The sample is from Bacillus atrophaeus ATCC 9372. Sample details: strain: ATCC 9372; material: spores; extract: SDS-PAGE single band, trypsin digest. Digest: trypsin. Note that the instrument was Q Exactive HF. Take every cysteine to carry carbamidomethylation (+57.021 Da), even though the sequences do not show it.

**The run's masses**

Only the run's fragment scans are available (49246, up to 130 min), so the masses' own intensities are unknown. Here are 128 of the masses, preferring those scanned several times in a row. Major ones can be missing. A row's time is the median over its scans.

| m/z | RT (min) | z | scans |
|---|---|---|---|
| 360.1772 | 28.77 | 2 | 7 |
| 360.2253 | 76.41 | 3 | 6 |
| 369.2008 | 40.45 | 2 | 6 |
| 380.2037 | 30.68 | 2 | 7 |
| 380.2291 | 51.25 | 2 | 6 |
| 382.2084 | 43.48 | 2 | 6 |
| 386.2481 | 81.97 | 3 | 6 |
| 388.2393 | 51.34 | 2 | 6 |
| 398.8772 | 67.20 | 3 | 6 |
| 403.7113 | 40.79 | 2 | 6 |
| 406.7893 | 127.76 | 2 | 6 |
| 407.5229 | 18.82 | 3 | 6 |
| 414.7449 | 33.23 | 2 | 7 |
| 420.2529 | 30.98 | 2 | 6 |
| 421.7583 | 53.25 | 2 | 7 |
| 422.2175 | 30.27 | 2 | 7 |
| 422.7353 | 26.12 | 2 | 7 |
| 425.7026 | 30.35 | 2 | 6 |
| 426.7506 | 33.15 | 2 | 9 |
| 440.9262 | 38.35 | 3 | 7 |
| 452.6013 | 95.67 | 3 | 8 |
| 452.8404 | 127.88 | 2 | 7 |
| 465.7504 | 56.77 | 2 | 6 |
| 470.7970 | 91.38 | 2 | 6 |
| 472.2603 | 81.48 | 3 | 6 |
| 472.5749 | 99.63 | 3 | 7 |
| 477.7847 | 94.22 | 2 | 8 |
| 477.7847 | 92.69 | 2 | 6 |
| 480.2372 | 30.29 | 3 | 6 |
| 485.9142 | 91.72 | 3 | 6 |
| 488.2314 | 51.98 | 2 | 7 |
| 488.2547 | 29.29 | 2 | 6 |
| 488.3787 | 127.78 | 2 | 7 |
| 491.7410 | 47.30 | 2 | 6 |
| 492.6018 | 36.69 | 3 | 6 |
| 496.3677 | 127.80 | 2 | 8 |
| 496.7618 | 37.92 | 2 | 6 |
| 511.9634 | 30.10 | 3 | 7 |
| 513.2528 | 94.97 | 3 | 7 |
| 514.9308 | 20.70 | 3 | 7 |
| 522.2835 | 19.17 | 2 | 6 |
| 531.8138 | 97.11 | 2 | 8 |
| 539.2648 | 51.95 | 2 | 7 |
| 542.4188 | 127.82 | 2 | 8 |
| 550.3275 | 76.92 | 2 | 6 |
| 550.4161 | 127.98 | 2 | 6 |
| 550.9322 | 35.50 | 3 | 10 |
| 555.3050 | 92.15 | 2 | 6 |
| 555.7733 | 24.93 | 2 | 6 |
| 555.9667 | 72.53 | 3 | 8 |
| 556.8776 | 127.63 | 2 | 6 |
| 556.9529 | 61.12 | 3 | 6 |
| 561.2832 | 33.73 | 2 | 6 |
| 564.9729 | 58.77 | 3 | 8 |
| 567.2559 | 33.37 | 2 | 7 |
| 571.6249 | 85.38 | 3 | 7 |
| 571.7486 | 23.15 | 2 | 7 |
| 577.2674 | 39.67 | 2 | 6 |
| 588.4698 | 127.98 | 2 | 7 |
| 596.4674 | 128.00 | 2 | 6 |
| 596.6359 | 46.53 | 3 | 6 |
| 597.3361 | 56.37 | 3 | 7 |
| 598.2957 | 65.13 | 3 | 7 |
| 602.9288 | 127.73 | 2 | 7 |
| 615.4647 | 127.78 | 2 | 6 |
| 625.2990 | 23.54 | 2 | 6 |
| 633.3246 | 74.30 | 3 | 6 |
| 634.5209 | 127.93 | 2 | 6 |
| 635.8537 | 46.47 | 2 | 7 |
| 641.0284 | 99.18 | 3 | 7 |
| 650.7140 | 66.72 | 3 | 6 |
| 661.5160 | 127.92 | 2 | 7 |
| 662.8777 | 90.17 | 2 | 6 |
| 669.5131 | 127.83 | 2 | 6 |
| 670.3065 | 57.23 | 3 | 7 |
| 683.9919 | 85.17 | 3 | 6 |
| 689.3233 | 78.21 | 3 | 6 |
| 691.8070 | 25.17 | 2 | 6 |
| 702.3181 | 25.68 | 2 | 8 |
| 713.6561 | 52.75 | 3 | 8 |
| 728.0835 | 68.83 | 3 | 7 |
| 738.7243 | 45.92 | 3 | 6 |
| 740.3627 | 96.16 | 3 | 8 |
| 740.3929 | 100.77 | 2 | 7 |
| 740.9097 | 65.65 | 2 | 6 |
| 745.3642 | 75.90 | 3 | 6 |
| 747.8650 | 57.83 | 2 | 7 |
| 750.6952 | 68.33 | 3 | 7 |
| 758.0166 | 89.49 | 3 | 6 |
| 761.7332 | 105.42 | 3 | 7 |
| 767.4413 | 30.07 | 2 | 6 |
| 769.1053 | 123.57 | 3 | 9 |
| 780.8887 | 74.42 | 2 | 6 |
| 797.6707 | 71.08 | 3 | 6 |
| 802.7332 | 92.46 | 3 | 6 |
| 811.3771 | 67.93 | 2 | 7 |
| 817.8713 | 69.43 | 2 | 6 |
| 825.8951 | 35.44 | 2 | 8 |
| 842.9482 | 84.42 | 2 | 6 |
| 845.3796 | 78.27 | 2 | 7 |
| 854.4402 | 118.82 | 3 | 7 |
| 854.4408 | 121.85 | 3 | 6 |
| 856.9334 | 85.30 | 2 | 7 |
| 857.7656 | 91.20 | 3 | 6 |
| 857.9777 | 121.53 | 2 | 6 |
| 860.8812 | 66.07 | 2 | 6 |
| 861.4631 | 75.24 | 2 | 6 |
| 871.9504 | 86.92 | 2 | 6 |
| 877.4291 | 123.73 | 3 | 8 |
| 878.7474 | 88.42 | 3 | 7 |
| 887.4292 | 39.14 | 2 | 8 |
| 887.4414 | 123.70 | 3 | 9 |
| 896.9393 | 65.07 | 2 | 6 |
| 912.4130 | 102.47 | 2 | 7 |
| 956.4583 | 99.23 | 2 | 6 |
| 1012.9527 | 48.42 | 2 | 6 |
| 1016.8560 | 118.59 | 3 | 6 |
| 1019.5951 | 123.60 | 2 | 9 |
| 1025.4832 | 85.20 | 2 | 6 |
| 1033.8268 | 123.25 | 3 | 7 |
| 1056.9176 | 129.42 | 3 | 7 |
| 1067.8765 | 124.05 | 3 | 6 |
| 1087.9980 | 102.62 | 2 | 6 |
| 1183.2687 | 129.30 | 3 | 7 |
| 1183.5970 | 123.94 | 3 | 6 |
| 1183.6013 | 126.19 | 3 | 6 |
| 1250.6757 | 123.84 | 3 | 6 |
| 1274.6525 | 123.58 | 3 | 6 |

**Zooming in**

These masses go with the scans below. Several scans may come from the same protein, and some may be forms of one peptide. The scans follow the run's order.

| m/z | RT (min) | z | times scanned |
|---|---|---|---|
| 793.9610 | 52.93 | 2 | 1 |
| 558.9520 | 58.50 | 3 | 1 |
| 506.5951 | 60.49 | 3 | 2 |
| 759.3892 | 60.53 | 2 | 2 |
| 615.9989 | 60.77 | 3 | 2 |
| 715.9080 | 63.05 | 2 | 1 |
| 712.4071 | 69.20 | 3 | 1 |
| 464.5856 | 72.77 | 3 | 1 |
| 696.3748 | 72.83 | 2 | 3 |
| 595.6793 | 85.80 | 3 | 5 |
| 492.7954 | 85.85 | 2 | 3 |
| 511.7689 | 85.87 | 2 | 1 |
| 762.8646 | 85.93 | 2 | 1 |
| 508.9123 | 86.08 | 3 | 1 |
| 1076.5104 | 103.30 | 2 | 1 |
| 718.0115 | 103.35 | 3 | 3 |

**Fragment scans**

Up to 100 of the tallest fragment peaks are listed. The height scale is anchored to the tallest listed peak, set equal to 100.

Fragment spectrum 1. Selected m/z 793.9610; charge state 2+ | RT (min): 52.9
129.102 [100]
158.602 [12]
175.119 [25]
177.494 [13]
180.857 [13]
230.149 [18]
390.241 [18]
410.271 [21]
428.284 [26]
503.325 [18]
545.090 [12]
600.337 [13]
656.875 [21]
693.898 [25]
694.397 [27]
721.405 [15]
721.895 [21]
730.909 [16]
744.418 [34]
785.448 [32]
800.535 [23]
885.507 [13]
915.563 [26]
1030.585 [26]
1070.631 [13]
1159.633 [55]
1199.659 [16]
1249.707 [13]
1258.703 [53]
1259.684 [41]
Potential peptides:
#1 VTKVEDDALILSKR [high, 99%]
Peaks accounted for: {"y1": 175.119, "y3": 390.241, "y4": 503.325, "y7": 800.535, "y8": 915.563, "y9": 1030.585, "y10": 1159.633, "y11": 1258.703, "y12^2": 693.898, "y13^2": 744.418, "b4": 428.284, "b4-H2O": 410.271, "parent-NH3^2": 785.448, "int TK": 230.149, "y12^2 13C": 694.397}

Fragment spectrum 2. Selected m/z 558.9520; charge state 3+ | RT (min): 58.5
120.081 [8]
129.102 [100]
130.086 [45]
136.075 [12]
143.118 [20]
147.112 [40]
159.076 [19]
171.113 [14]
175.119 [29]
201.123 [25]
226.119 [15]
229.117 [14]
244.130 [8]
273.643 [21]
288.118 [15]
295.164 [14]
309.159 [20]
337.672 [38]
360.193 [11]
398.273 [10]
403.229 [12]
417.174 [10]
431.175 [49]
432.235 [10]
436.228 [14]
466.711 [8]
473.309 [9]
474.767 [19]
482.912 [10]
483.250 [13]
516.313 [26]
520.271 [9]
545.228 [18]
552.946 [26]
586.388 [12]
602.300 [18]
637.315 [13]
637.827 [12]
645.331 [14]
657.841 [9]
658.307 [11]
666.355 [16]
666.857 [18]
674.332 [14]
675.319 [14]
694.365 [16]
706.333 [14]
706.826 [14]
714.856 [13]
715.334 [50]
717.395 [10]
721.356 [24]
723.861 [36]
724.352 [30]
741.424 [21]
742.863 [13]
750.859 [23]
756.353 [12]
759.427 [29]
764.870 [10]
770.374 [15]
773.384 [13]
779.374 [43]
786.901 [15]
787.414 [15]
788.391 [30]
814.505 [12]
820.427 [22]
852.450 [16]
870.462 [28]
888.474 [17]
Potential peptides:
#1 VEDKHVDVEIINVK + a calcium ion in place of two protons (+37.947 Da) (site open) [fairly high, 90%]
Peaks accounted for: {"y1": 147.112, "y4": 473.309, "y5": 586.388, "y7": 814.505, "y10^2": 602.300, "y11^2": 666.355, "y12^2": 723.861, "y12^3": 482.912, "y13^2": 788.391, "b2": 229.117, "b7^2": 431.175, "b9^2": 545.228, "b11^2": 658.307, "b12^2": 715.334, "b13^2": 764.870, "y1-H2O": 129.102, "y1-NH3": 130.086, "y11-NH3^2": 657.841, "y12-H2O^2": 714.856, "y13-H2O^2": 779.374, "b12-H2O^2": 706.333, "b12-NH3^2": 706.826, "b13-NH3^2": 756.353, "a2": 201.123, "parent-H2O^3": 552.946, "y12^3 13C": 483.250, "y11^2 13C": 666.857}

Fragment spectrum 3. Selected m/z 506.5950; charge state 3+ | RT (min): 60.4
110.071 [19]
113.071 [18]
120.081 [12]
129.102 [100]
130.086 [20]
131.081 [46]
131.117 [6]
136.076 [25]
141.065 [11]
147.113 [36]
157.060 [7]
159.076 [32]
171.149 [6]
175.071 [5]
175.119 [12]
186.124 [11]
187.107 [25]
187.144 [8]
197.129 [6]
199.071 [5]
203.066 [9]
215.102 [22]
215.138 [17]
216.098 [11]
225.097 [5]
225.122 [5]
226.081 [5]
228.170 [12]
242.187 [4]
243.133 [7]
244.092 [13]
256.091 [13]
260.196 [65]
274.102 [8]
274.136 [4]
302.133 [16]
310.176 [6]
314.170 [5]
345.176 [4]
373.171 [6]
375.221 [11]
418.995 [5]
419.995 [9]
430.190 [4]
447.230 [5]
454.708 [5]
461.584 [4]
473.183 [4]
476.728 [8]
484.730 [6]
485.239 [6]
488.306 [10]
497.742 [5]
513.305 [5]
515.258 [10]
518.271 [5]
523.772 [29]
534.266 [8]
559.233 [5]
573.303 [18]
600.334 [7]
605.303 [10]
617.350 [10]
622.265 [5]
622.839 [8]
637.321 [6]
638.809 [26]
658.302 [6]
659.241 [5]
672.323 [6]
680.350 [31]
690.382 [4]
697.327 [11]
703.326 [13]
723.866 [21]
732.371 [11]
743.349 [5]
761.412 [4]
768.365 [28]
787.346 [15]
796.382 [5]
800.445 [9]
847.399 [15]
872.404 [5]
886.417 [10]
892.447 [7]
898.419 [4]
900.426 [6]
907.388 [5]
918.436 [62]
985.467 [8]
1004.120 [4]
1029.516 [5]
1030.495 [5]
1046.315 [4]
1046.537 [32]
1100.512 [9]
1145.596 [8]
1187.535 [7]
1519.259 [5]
Potential peptides:
#1 ASDVVKADDELDLK [high, 99%]
Peaks accounted for: {"y1": 147.113, "y2": 260.196, "y3": 375.221, "y4": 488.306, "y5": 617.350, "y6": 732.371, "y7": 847.399, "y8": 918.436, "y9": 1046.537, "y9^2": 523.772, "y10": 1145.596, "y10^2": 573.303, "y11^2": 622.839, "y12^2": 680.350, "y13^2": 723.866, "b2": 159.076, "b3": 274.102, "b4": 373.171, "b6": 600.334, "y1-H2O": 129.102, "y1-NH3": 130.086, "y2-H2O": 242.187, "y8-H2O": 900.426, "y9-NH3": 1029.516, "y9-NH3^2": 515.258, "b2-H2O": 141.065, "b3-H2O": 256.091, "a2": 131.081, "a4": 345.176, "int SD-CO": 175.071, "int DV-CO": 187.107, "int SD": 203.066, "int DV": 215.102, "int EL-CO": 215.138, "int EL-H2O": 225.122, "int VK": 228.170, "int EL": 243.133, "int SDV": 302.133, "int DVV": 314.170, "int KADD": 430.190, "int DDEL": 473.183}

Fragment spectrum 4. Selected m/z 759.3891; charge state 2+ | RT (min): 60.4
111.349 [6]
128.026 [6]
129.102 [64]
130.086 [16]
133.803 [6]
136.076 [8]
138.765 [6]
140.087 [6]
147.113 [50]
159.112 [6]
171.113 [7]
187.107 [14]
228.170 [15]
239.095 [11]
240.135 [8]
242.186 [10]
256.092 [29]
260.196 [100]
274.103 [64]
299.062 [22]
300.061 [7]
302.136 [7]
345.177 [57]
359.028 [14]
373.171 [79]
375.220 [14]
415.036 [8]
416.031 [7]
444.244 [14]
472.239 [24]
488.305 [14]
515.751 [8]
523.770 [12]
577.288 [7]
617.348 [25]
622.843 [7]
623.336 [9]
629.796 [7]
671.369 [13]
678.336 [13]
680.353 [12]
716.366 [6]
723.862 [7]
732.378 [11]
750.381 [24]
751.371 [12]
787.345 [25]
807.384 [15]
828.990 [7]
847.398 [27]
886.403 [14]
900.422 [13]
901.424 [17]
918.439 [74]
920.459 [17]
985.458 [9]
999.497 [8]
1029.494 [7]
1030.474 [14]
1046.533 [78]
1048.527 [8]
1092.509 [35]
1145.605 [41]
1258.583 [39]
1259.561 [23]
The same neutral mass as scan 3, at another charge and at about the same time. Recurring here: that scan's y7, y8, y9, y9^2, y10, y11^2, y12^2 and y13^2.
Potential peptides:
#1 ASDVVKADDELDLK [high, 99%]
Peaks accounted for: {"y1": 147.113, "y2": 260.196, "y3": 375.220, "y4": 488.305, "y5": 617.348, "y6": 732.378, "y7": 847.398, "y8": 918.439, "y9": 1046.533, "y9^2": 523.770, "y10": 1145.605, "y11^2": 622.843, "y12^2": 680.353, "y13^2": 723.862, "b3": 274.103, "b4": 373.171, "b5": 472.239, "b7": 671.369, "b9": 901.424, "b10": 1030.474, "b12": 1258.583, "b12^2": 629.796, "y1-H2O": 129.102, "y1-NH3": 130.086, "y2-H2O": 242.186, "y8-H2O": 900.422, "y9-NH3": 1029.494, "b3-H2O": 256.092, "a4": 345.177, "a5": 444.244, "parent-H2O^2": 750.381, "int VK": 228.170, "int SDV": 302.136}

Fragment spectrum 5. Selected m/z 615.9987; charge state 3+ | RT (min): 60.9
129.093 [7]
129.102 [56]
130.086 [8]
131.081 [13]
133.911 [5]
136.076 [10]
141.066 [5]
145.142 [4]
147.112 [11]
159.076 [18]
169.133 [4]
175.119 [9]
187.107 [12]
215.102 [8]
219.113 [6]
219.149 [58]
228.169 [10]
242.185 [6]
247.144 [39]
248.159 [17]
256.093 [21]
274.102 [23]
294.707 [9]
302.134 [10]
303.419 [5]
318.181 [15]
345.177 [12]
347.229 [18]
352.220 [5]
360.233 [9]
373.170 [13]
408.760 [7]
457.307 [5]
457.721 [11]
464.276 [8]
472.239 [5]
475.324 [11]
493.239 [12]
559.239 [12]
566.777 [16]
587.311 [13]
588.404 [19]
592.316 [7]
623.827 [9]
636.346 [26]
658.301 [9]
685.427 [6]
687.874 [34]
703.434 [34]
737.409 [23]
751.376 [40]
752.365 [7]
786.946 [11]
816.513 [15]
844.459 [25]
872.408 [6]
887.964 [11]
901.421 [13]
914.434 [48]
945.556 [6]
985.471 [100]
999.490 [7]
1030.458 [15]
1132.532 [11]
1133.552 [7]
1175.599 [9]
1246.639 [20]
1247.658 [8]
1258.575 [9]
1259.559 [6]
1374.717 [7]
Compared with scan 4, the neutral mass is about 328.21 Da heavier. Recurring here: scan 4's b3, b4, b5, b9, b10, b12 and y1. Moved by the same mass: that scan's y2 to 588.404 (y5 here), y3 to 703.434 (y6 here), y4 to 816.513 (y7 here), y5 to 945.556 (y8 here), y7 to 1175.599 (y10 here).
Potential peptides:
#1 ASDVVKADDELDLKVTK [high, 99%]
Peaks accounted for: {"y1": 147.112, "y2": 248.159, "y3": 347.229, "y4": 475.324, "y5": 588.404, "y5^2": 294.707, "y6": 703.434, "y6^2": 352.220, "y7": 816.513, "y7^2": 408.760, "y8": 945.556, "y10": 1175.599, "y11": 1246.639, "y11^2": 623.827, "y12^2": 687.874, "y13^2": 737.409, "y14^2": 786.946, "y15^2": 844.459, "y16^2": 887.964, "y16^3": 592.316, "b2": 159.076, "b3": 274.102, "b4": 373.170, "b5": 472.239, "b9": 901.421, "b10": 1030.458, "b12": 1258.575, "y1-H2O": 129.102, "y1-NH3": 130.086, "y4-H2O": 457.307, "y6-H2O": 685.427, "y8-H2O^2": 464.276, "b2-H2O": 141.066, "b3-H2O": 256.093, "a2": 131.081, "a4": 345.177, "int DV-CO": 187.107, "int DV": 215.102, "int VK": 228.169, "int LK": 242.185, "int SDV": 302.134}

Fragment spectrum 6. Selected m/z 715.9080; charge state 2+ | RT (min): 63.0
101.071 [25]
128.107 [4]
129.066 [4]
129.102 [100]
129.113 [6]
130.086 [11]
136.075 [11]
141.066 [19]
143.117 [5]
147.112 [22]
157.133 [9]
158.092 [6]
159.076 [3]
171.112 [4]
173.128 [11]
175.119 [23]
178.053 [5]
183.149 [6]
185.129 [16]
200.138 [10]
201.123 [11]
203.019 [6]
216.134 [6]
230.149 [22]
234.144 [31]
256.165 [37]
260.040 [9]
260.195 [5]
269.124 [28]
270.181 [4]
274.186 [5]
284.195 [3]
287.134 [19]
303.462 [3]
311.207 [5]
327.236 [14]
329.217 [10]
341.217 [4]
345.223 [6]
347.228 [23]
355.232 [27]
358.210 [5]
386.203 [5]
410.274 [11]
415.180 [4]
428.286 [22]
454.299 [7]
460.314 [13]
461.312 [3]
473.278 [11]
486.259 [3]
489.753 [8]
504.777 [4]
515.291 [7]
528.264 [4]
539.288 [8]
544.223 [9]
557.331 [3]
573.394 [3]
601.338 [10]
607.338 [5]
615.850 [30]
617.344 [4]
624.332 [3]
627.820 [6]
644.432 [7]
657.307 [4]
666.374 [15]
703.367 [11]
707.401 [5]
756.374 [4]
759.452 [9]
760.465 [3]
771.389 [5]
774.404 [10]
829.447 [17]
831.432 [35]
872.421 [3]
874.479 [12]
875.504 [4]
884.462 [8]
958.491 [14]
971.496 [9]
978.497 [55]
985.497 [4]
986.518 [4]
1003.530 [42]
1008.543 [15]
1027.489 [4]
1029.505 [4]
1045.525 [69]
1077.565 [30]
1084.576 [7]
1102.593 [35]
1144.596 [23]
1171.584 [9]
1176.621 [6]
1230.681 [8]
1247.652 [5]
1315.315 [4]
Compared with scan 1, this peptide measures about 156.11 Da lighter. Recurring here: scan 1's b4. Moved by the same mass: that scan's y4 to 347.228 (y3 here), y7 to 644.432 (y6 here), y8 to 759.452 (y7 here), y9 to 874.479 (y8 here), y10 to 1003.530 (y9 here).
Potential peptides:
#1 VTKVEDDALILSK [high, 99%]
Peaks accounted for: {"y1": 147.112, "y2": 234.144, "y3": 347.228, "y4": 460.314, "y5": 573.394, "y6": 644.432, "y7": 759.452, "y8": 874.479, "y9": 1003.530, "y10": 1102.593, "y11": 1230.681, "y11^2": 615.850, "y12^2": 666.374, "b2": 201.123, "b3": 329.217, "b4": 428.286, "b5": 557.331, "b9": 971.496, "b9^2": 486.259, "b10": 1084.576, "y1-H2O": 129.102, "y1-NH3": 130.086, "y2-H2O": 216.134, "y11-NH3^2": 607.338, "b3-H2O": 311.207, "b4-H2O": 410.274, "a2": 173.128, "parent-NH3^2": 707.401, "int DDAL": 415.180}
Further peaks fit a co-eluting peptide: AIAVVFGASTPKDR [z=2] - y1 175.119, b2 185.129, b3 256.165, b4 355.232, b5 454.299, y4 515.291, y6 703.367, y7 774.404, y8 831.432, y9 978.497, y10 1077.565

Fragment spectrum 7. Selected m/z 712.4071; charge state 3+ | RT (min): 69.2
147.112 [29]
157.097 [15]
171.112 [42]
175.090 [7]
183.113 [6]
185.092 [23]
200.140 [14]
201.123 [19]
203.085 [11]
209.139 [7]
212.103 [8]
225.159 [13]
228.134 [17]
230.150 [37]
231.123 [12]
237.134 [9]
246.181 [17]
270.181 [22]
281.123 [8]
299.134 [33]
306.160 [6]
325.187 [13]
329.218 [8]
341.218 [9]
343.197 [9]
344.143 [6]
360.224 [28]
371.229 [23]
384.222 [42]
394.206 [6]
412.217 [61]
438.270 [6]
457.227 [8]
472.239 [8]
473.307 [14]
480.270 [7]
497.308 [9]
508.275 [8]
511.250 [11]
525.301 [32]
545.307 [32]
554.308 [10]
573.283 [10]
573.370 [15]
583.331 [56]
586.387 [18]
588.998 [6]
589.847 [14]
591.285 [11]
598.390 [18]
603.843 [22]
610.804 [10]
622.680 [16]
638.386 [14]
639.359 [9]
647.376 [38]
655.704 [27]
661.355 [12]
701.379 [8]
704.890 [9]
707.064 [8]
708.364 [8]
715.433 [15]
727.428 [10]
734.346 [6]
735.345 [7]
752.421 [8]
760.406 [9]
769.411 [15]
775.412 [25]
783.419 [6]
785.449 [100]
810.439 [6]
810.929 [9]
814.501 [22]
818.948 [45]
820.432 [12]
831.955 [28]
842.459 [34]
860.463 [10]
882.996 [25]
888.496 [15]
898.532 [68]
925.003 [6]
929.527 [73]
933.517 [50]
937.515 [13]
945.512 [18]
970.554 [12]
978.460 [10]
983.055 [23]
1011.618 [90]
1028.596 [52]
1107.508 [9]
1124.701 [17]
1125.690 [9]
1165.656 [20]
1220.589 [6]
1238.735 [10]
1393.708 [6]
Against scan 2, this peptide measures about 460.37 Da heavier. Shared peaks include that scan's y1, y4, y5 and y7. Shifted by that mass, divided by the ion's charge: scan 2's b7^2 to 661.355 (b12^2 here), b9^2 to 775.412 (b14^2 here), b11^2 to 888.496 (b16^2 here), b12^2 to 945.512 (b17^2 here).
Potential peptides:
#1 GIVTKVEDKHVDVEIINVK [high, 99%]
Peaks accounted for: {"y1": 147.112, "y2": 246.181, "y3": 360.224, "y4": 473.307, "y5": 586.387, "y6": 715.433, "y7": 814.501, "y8": 929.527, "y9": 1028.596, "y10": 1165.656, "y10^2": 583.331, "y11^2": 647.376, "y12^2": 704.890, "y13^2": 769.411, "y14^2": 818.948, "y15^2": 882.996, "y16^2": 933.517, "y16^3": 622.680, "y17^2": 983.055, "y17^3": 655.704, "b2": 171.112, "b3": 270.181, "b4": 371.229, "b6": 598.390, "b7": 727.428, "b8": 842.459, "b9": 970.554, "b10^2": 554.308, "b11^2": 603.843, "b12^2": 661.355, "b14^2": 775.412, "b15^2": 831.955, "b16^2": 888.496, "b17^2": 945.512, "y3-NH3": 343.197, "y13-H2O^2": 760.406, "y14-NH3^2": 810.439, "y16-NH3^2": 925.003, "b10-H2O^2": 545.307, "int VT-H2O": 183.113, "int IN-CO": 200.140, "int VT": 201.123, "int HV-CO": 209.139, "int IN": 228.134, "int TK": 230.150, "int HV": 237.134, "int VTK": 329.218, "int IIN": 341.218, "int VED": 344.143, "int DVEI": 457.227, "int KVED": 472.239}

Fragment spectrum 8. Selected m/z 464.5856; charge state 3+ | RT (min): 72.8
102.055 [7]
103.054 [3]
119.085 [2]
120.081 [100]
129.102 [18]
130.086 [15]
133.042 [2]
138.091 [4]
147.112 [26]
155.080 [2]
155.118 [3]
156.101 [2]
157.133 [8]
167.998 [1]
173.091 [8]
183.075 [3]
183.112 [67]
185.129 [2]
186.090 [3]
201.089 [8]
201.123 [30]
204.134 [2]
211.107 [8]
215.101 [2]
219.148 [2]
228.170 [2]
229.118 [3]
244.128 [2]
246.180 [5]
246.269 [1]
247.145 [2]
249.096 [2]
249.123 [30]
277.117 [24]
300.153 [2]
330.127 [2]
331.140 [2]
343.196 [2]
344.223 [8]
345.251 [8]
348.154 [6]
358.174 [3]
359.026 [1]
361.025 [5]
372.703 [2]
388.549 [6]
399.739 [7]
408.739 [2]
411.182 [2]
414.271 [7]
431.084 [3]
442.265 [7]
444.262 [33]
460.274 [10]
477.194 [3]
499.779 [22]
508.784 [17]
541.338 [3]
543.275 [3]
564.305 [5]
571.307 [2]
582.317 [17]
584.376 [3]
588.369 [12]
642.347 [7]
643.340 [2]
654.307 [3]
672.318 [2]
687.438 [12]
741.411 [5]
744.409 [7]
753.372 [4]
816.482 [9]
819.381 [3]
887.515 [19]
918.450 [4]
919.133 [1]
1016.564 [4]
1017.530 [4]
Potential peptides:
#1 EVFEAEVKDVVK [high, 99%]
Peaks accounted for: {"y1": 147.112, "y2": 246.180, "y3": 345.251, "y4": 460.274, "y5": 588.369, "y6": 687.438, "y6^2": 344.223, "y7": 816.482, "y7^2": 408.739, "y8": 887.515, "y8^2": 444.262, "y9": 1016.564, "y9^2": 508.784, "y10^2": 582.317, "y10^3": 388.549, "b2": 229.118, "y1-H2O": 129.102, "y1-NH3": 130.086, "y2-H2O": 228.170, "y4-H2O": 442.265, "y7-H2O^2": 399.739, "y9-H2O^2": 499.779, "b2-H2O": 211.107, "b3-H2O": 358.174, "a1": 102.055, "a2": 201.123, "int EA-CO": 173.091, "int EA-H2O": 183.075, "int EA": 201.089, "int DV": 215.101, "int VF-CO": 219.148, "int KD": 244.128, "int VF": 247.145, "int FE-CO": 249.123, "int FE": 277.117, "int AEV": 300.153, "int EAE": 330.127, "int VKD": 343.196, "int FEA": 348.154, "int FEAE": 477.194, "imm F": 120.081}

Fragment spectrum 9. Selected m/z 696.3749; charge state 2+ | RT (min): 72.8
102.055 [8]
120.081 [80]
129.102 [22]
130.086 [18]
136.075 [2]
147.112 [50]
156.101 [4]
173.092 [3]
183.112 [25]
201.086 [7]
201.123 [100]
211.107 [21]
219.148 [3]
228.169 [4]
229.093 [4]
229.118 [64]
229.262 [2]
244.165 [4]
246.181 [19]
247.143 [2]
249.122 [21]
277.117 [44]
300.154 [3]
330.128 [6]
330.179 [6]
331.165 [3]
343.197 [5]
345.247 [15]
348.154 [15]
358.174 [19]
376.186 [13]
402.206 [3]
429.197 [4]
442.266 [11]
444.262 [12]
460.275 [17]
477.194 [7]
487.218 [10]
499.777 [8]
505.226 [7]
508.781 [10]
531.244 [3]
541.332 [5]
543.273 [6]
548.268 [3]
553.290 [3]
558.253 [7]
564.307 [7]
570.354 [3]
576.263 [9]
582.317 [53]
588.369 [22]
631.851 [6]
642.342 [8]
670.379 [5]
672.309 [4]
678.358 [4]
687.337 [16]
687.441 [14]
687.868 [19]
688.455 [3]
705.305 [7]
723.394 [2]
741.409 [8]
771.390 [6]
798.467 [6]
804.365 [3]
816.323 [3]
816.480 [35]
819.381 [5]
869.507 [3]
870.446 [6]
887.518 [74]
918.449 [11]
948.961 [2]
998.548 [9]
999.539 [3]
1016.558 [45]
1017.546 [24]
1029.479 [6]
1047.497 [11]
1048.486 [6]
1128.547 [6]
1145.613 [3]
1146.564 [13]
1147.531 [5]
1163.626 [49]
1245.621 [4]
Same neutral mass as scan 8, in a different charge state and at about the same time. Shared peaks include that scan's y5, y6, y7, y8, y8^2, y9, y9^2 and y10^2.
Potential peptides:
#1 EVFEAEVKDVVK [high, 99%]
Peaks accounted for: {"y1": 147.112, "y2": 246.181, "y3": 345.247, "y4": 460.275, "y5": 588.369, "y6": 687.441, "y7": 816.480, "y8": 887.518, "y8^2": 444.262, "y9": 1016.558, "y9^2": 508.781, "y10": 1163.626, "y10^2": 582.317, "y11^2": 631.851, "b2": 229.118, "b3": 376.186, "b4": 505.226, "b5": 576.263, "b6": 705.305, "b9": 1047.497, "b10": 1146.564, "b11": 1245.621, "y1-H2O": 129.102, "y1-NH3": 130.086, "y2-H2O": 228.169, "y4-H2O": 442.266, "y5-H2O": 570.354, "y7-H2O": 798.467, "y8-H2O": 869.507, "y9-H2O": 998.548, "y9-NH3": 999.539, "y9-H2O^2": 499.777, "y10-H2O": 1145.613, "b2-H2O": 211.107, "b3-H2O": 358.174, "b4-H2O": 487.218, "b5-H2O": 558.253, "b9-H2O": 1029.479, "b10-H2O": 1128.547, "a1": 102.055, "a2": 201.123, "a5": 548.268, "int EA-CO": 173.092, "int EA": 201.086, "int VF-CO": 219.148, "int VF": 247.143, "int FE-CO": 249.122, "int FE": 277.117, "int AEV": 300.154, "int EAE": 330.128, "int VKD": 343.197, "int FEA": 348.154, "int EAEV": 429.197, "int FEAE": 477.194, "imm F": 120.081}

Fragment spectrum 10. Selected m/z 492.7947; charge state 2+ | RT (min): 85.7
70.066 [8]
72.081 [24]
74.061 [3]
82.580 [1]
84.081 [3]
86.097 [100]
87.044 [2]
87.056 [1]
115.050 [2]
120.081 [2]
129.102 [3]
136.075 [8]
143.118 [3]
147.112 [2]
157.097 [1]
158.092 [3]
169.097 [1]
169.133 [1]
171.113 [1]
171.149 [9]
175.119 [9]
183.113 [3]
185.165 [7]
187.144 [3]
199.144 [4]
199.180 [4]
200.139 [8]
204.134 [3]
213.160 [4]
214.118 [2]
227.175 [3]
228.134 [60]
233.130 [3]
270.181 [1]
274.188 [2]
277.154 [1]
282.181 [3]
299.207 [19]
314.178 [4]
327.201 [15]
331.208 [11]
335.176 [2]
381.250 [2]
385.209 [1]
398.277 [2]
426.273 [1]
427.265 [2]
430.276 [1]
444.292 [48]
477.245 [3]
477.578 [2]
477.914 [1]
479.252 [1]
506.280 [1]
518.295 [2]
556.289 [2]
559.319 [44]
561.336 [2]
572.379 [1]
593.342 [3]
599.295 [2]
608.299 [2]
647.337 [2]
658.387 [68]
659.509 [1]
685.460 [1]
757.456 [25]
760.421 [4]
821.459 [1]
Potential peptides:
#1 GGLVVDIGVR [high, 99%]
Peaks accounted for: {"y1": 175.119, "y2": 274.188, "y3": 331.208, "y4": 444.292, "y5": 559.319, "y6": 658.387, "y7": 757.456, "b2": 115.050, "b3": 228.134, "b4": 327.201, "b5": 426.273, "y1-NH3": 158.092, "y3-NH3": 314.178, "y4-NH3": 427.265, "a2": 87.056, "a3": 200.139, "a4": 299.207, "a5": 398.277, "int GV-CO": 129.102, "int GL-CO": 143.118, "int GV": 157.097, "int GL": 171.113, "int VV-CO": 171.149, "int LV-CO": 185.165, "int VV": 199.144, "int LV": 213.160, "int GLV": 270.181, "int VDIG": 385.209, "imm V": 72.081, "imm L/I": 86.097}

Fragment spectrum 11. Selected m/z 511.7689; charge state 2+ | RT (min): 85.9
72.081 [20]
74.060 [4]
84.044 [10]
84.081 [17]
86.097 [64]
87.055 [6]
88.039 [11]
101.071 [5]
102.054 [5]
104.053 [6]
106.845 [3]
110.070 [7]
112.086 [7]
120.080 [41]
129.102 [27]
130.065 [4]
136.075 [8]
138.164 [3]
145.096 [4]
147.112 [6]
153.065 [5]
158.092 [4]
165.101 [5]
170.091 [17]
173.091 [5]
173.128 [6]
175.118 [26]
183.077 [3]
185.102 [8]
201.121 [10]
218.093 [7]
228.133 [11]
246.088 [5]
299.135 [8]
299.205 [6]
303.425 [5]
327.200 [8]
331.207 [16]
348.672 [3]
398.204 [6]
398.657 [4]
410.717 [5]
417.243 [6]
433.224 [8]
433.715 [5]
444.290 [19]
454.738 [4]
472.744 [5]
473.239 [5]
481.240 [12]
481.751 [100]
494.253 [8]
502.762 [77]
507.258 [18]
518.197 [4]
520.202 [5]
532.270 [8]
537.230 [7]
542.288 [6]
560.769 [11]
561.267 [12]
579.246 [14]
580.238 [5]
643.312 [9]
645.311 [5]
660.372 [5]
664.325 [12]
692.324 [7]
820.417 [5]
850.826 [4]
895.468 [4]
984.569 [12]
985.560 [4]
Compared with scan 10, this peptide measures about 37.95 Da heavier. Shared peaks include that scan's b3, b4, y1, y3 and y4.
Potential peptides:
#1 GGLVVDIGVR and a calcium ion in place of two protons (+37.947 Da), position not fixed by the fragments [fairly high, 90%]
Peaks accounted for: {"y1": 175.118, "y3": 331.207, "y4": 444.290, "y5^2": 299.135, "y6^2": 348.672, "y7^2": 398.204, "b3": 228.133, "b4": 327.200, "b6": 579.246, "b7": 692.324, "y1-NH3": 158.092, "y5-NH3": 580.238, "a2": 87.055, "a4": 299.205, "parent-H2O^2": 502.762, "imm V": 72.081, "imm L/I": 86.097, "imm R-NH3": 112.086}

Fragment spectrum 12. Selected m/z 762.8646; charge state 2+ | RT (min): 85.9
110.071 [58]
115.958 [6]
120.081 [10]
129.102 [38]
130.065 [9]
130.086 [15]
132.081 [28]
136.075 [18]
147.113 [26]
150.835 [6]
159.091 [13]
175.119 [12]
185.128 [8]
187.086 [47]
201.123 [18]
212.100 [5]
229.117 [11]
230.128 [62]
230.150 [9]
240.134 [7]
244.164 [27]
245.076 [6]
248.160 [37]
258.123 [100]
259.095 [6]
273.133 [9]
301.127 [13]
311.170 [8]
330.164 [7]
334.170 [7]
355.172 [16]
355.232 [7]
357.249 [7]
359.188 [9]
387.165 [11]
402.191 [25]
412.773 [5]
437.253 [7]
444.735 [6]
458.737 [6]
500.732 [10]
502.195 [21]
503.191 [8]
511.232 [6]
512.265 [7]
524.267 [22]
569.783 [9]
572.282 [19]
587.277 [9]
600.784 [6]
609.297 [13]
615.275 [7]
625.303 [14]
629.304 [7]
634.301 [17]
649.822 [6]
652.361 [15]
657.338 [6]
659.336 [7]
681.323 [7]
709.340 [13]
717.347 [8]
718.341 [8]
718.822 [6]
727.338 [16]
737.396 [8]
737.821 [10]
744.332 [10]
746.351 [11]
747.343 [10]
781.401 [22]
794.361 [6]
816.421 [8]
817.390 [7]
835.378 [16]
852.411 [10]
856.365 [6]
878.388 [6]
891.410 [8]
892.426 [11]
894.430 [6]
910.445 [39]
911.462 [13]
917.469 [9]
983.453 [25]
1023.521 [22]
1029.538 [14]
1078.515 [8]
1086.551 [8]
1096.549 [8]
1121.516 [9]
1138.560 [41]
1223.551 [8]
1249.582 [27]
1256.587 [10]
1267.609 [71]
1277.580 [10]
Potential peptides:
#1 AWEDLEEKFETK [high, 99%]
Peaks accounted for: {"y1": 147.113, "y2": 248.160, "y4": 524.267, "y5": 652.361, "y6": 781.401, "y7": 910.445, "y8": 1023.521, "y8^2": 512.265, "y9": 1138.560, "y9^2": 569.783, "y10": 1267.609, "y10^2": 634.301, "y11^2": 727.338, "b2": 258.123, "b3": 387.165, "b4": 502.195, "b5": 615.275, "b6": 744.332, "b10": 1277.580, "y1-H2O": 129.102, "y1-NH3": 130.086, "y2-H2O": 230.150, "y3-H2O": 359.188, "y7-H2O": 892.426, "y9-NH3": 1121.516, "y10-H2O": 1249.582, "y10-H2O^2": 625.303, "y11-H2O^2": 718.341, "y11-NH3^2": 718.822, "b8-H2O": 983.453, "a2": 230.128, "a5": 587.277, "int DL-CO": 201.123, "int DL": 229.117, "int ED": 245.076, "imm F": 120.081, "imm W": 159.091}
Further peaks fit a co-eluting peptide: SGHDIVHGLIGPGIDASHAFER [z=3] - y1 175.119, b6 609.297, b7 746.351, y7 817.390, b10 1029.538

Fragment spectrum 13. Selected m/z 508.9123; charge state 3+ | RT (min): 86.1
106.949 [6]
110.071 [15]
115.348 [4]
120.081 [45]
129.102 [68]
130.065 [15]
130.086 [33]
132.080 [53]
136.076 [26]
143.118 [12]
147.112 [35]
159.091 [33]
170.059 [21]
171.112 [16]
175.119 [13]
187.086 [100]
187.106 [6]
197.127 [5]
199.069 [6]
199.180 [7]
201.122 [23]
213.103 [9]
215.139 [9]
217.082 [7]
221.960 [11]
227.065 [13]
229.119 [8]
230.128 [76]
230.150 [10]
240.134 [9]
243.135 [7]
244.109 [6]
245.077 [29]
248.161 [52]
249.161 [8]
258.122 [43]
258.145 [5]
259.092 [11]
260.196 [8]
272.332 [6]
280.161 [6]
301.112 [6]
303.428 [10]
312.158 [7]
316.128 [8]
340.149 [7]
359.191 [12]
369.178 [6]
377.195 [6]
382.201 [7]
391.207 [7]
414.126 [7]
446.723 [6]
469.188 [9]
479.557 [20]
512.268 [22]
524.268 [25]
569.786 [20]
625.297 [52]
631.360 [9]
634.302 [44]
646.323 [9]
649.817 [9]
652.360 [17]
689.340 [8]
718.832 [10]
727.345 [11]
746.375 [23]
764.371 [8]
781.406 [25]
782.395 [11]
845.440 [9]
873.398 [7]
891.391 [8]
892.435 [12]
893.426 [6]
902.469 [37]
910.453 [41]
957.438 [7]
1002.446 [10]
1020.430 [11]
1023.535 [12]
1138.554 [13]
Same neutral mass as scan 12, at another charge and at about the same time. The peaks in common include that scan's y6, y7, y8, y8^2, y9, y9^2, y10^2 and y11^2.
Potential peptides:
#1 AWEDLEEKFETK [high, 99%]
Peaks accounted for: {"y1": 147.112, "y2": 248.161, "y4": 524.268, "y5": 652.360, "y6": 781.406, "y6^2": 391.207, "y7": 910.453, "y8": 1023.535, "y8^2": 512.268, "y9": 1138.554, "y9^2": 569.786, "y10^2": 634.302, "y11^2": 727.345, "b2": 258.122, "y1-H2O": 129.102, "y1-NH3": 130.086, "y2-H2O": 230.150, "y3-H2O": 359.191, "y6-NH3": 764.371, "y6-H2O^2": 382.201, "y7-H2O": 892.435, "y7-NH3": 893.426, "y7-H2O^2": 446.723, "y10-H2O^2": 625.297, "y11-NH3^2": 718.832, "a2": 230.128, "int DL-CO": 201.122, "int LE-CO": 215.139, "int ED-CO": 217.082, "int ED-H2O": 227.065, "int DL": 229.119, "int EK-H2O": 240.134, "int LE": 243.135, "int ED": 245.077, "int EK": 258.145, "int EE": 259.092, "int WE": 316.128, "imm F": 120.081, "imm W": 159.091}

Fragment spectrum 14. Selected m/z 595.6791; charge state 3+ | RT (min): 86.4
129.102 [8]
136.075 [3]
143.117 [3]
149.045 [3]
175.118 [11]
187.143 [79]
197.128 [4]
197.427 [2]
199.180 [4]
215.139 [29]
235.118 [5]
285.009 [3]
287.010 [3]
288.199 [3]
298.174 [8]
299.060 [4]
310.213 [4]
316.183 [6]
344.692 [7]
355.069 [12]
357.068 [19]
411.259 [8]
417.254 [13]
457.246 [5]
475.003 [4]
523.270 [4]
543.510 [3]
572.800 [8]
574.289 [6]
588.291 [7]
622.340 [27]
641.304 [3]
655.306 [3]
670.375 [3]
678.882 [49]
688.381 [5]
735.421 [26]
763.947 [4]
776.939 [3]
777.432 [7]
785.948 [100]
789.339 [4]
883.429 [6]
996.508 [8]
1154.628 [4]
Potential peptides:
#1 TLTLIVVELDRDKNR [high, 99%]
Peaks accounted for: {"y1": 175.118, "y3": 417.254, "y5": 688.381, "y5^2": 344.692, "y8^2": 523.270, "y9^2": 572.800, "y10^2": 622.340, "y11^2": 678.882, "y12^2": 735.421, "y13^2": 785.948, "b2": 215.139, "b3": 316.183, "y5-H2O": 670.375, "y13-H2O^2": 776.939, "y13-NH3^2": 777.432, "b2-H2O": 197.128, "b3-H2O": 298.174, "b4-H2O": 411.259, "a2": 187.143}

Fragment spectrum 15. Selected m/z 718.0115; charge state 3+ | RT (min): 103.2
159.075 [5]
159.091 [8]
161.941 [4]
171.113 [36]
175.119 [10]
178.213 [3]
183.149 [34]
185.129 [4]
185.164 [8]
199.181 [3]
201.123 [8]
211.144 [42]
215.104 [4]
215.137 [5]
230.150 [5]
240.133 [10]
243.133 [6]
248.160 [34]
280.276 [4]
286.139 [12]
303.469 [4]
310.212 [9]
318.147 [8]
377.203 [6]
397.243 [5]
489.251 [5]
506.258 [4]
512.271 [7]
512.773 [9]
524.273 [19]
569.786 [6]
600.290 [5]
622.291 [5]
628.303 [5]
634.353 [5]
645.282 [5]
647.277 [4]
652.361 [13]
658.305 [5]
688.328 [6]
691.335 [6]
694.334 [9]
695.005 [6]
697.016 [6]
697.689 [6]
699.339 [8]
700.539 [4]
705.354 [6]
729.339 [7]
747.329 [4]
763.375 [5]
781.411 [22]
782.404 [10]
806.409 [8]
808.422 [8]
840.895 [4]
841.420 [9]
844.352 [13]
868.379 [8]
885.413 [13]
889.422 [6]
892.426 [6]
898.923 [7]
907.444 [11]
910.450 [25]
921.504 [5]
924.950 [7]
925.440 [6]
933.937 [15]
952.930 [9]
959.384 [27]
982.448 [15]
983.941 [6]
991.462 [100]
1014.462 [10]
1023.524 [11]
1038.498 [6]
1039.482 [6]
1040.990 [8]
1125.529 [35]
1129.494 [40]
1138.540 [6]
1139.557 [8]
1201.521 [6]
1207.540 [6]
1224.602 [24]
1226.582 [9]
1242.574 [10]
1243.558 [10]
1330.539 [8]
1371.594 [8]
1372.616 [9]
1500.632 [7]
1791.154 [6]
Against scan 13, the neutral mass is about 627.30 Da heavier. The peaks in common include that scan's y4, y5, y6, y7, y8, y8^2, y9 and y9^2. Moved by the same mass, divided by the ion's charge: scan 13's b2 to 885.413 (b8 here), y11^2 to 1040.990 (y17^2 here).
Potential peptides:
#1 AVDADRAWEDLEEKFETK [high, 99%]
Peaks accounted for: {"y2": 248.160, "y3": 377.203, "y4": 524.273, "y5": 652.361, "y6": 781.411, "y7": 910.450, "y8": 1023.524, "y8^2": 512.271, "y9": 1138.540, "y9^2": 569.786, "y15^2": 933.937, "y16^2": 991.462, "y17^2": 1040.990, "y17^3": 694.334, "b2": 171.113, "b3": 286.139, "b6": 628.303, "b7": 699.339, "b8": 885.413, "b9": 1014.462, "b10": 1129.494, "b11": 1242.574, "b12": 1371.594, "b13": 1500.632, "b16^2": 952.930, "y2-H2O": 230.150, "y4-H2O": 506.258, "y5-H2O": 634.353, "y7-H2O": 892.426, "y14-H2O^2": 889.422, "y15-H2O^2": 924.950, "y15-NH3^2": 925.440, "y16-H2O^2": 982.448, "b8-NH3": 868.379, "int VD": 215.104, "int LE-CO": 215.137, "int LE": 243.133, "imm W": 159.091, "y8^2 13C": 512.773}

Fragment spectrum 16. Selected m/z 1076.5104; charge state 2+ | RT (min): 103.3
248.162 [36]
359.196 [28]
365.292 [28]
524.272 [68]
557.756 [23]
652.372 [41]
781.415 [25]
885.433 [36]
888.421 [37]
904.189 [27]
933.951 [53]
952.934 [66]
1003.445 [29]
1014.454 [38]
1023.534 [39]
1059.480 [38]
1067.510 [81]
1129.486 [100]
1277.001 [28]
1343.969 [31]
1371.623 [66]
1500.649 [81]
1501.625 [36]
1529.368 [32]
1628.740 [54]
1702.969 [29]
Same neutral mass as scan 15, in a different charge state and at about the same time. The peaks in common include scan 15's b13, b16^2, y2, y4, y5, y6, y8 and y15^2.
Potential peptides:
#1 AVDADRAWEDLEEKFETK [high, 99%]
Peaks accounted for: {"y2": 248.162, "y4": 524.272, "y5": 652.372, "y6": 781.415, "y8": 1023.534, "y15^2": 933.951, "b8": 885.433, "b9": 1014.454, "b10": 1129.486, "b12": 1371.623, "b13": 1500.649, "b14": 1628.740, "b15^2": 888.421, "b16^2": 952.934, "b17^2": 1003.445, "y3-H2O": 359.196, "parent-H2O^2": 1067.510}

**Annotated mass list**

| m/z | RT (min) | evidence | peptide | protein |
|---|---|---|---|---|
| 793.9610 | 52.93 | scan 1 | VTKVEDDALILSKR | rpsA |
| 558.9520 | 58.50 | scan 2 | VEDKHVDVEIINVK with a calcium ion in place of two protons (+37.947 Da) (unlocalised) | rpsA |
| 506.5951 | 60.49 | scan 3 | ASDVVKADDELDLK | rpsA |
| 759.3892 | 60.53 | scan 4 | ASDVVKADDELDLK | rpsA |
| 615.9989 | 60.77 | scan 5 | ASDVVKADDELDLKVTK | rpsA |
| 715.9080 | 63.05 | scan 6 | VTKVEDDALILSK | rpsA |
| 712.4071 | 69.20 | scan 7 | GIVTKVEDKHVDVEIINVK | rpsA |
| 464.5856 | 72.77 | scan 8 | EVFEAEVKDVVK | rpsA |
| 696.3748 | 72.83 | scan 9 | EVFEAEVKDVVK | rpsA |
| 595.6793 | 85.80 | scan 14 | TLTLIVVELDRDKNR | rpsA |
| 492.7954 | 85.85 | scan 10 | GGLVVDIGVR | rpsA |
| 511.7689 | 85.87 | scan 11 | GGLVVDIGVR plus a calcium ion in place of two protons (+37.947 Da), site not determined | rpsA |
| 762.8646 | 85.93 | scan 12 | AWEDLEEKFETK | rpsA |
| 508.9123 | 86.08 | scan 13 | AWEDLEEKFETK | rpsA |
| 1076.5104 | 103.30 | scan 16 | AVDADRAWEDLEEKFETK | rpsA |
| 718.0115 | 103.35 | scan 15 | AVDADRAWEDLEEKFETK | rpsA |

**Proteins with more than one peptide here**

- Scans 1, 2, 3, 4, 5, 6, 7, 8, 9, 10, 11, 12, 13, 14, 15 and 16: 11 peptides of 30S ribosomal protein S1 (rpsA, A0ABN3ZBF6). These scans cover residues 21-39, 57-124 and 147-161 of its 382 residues.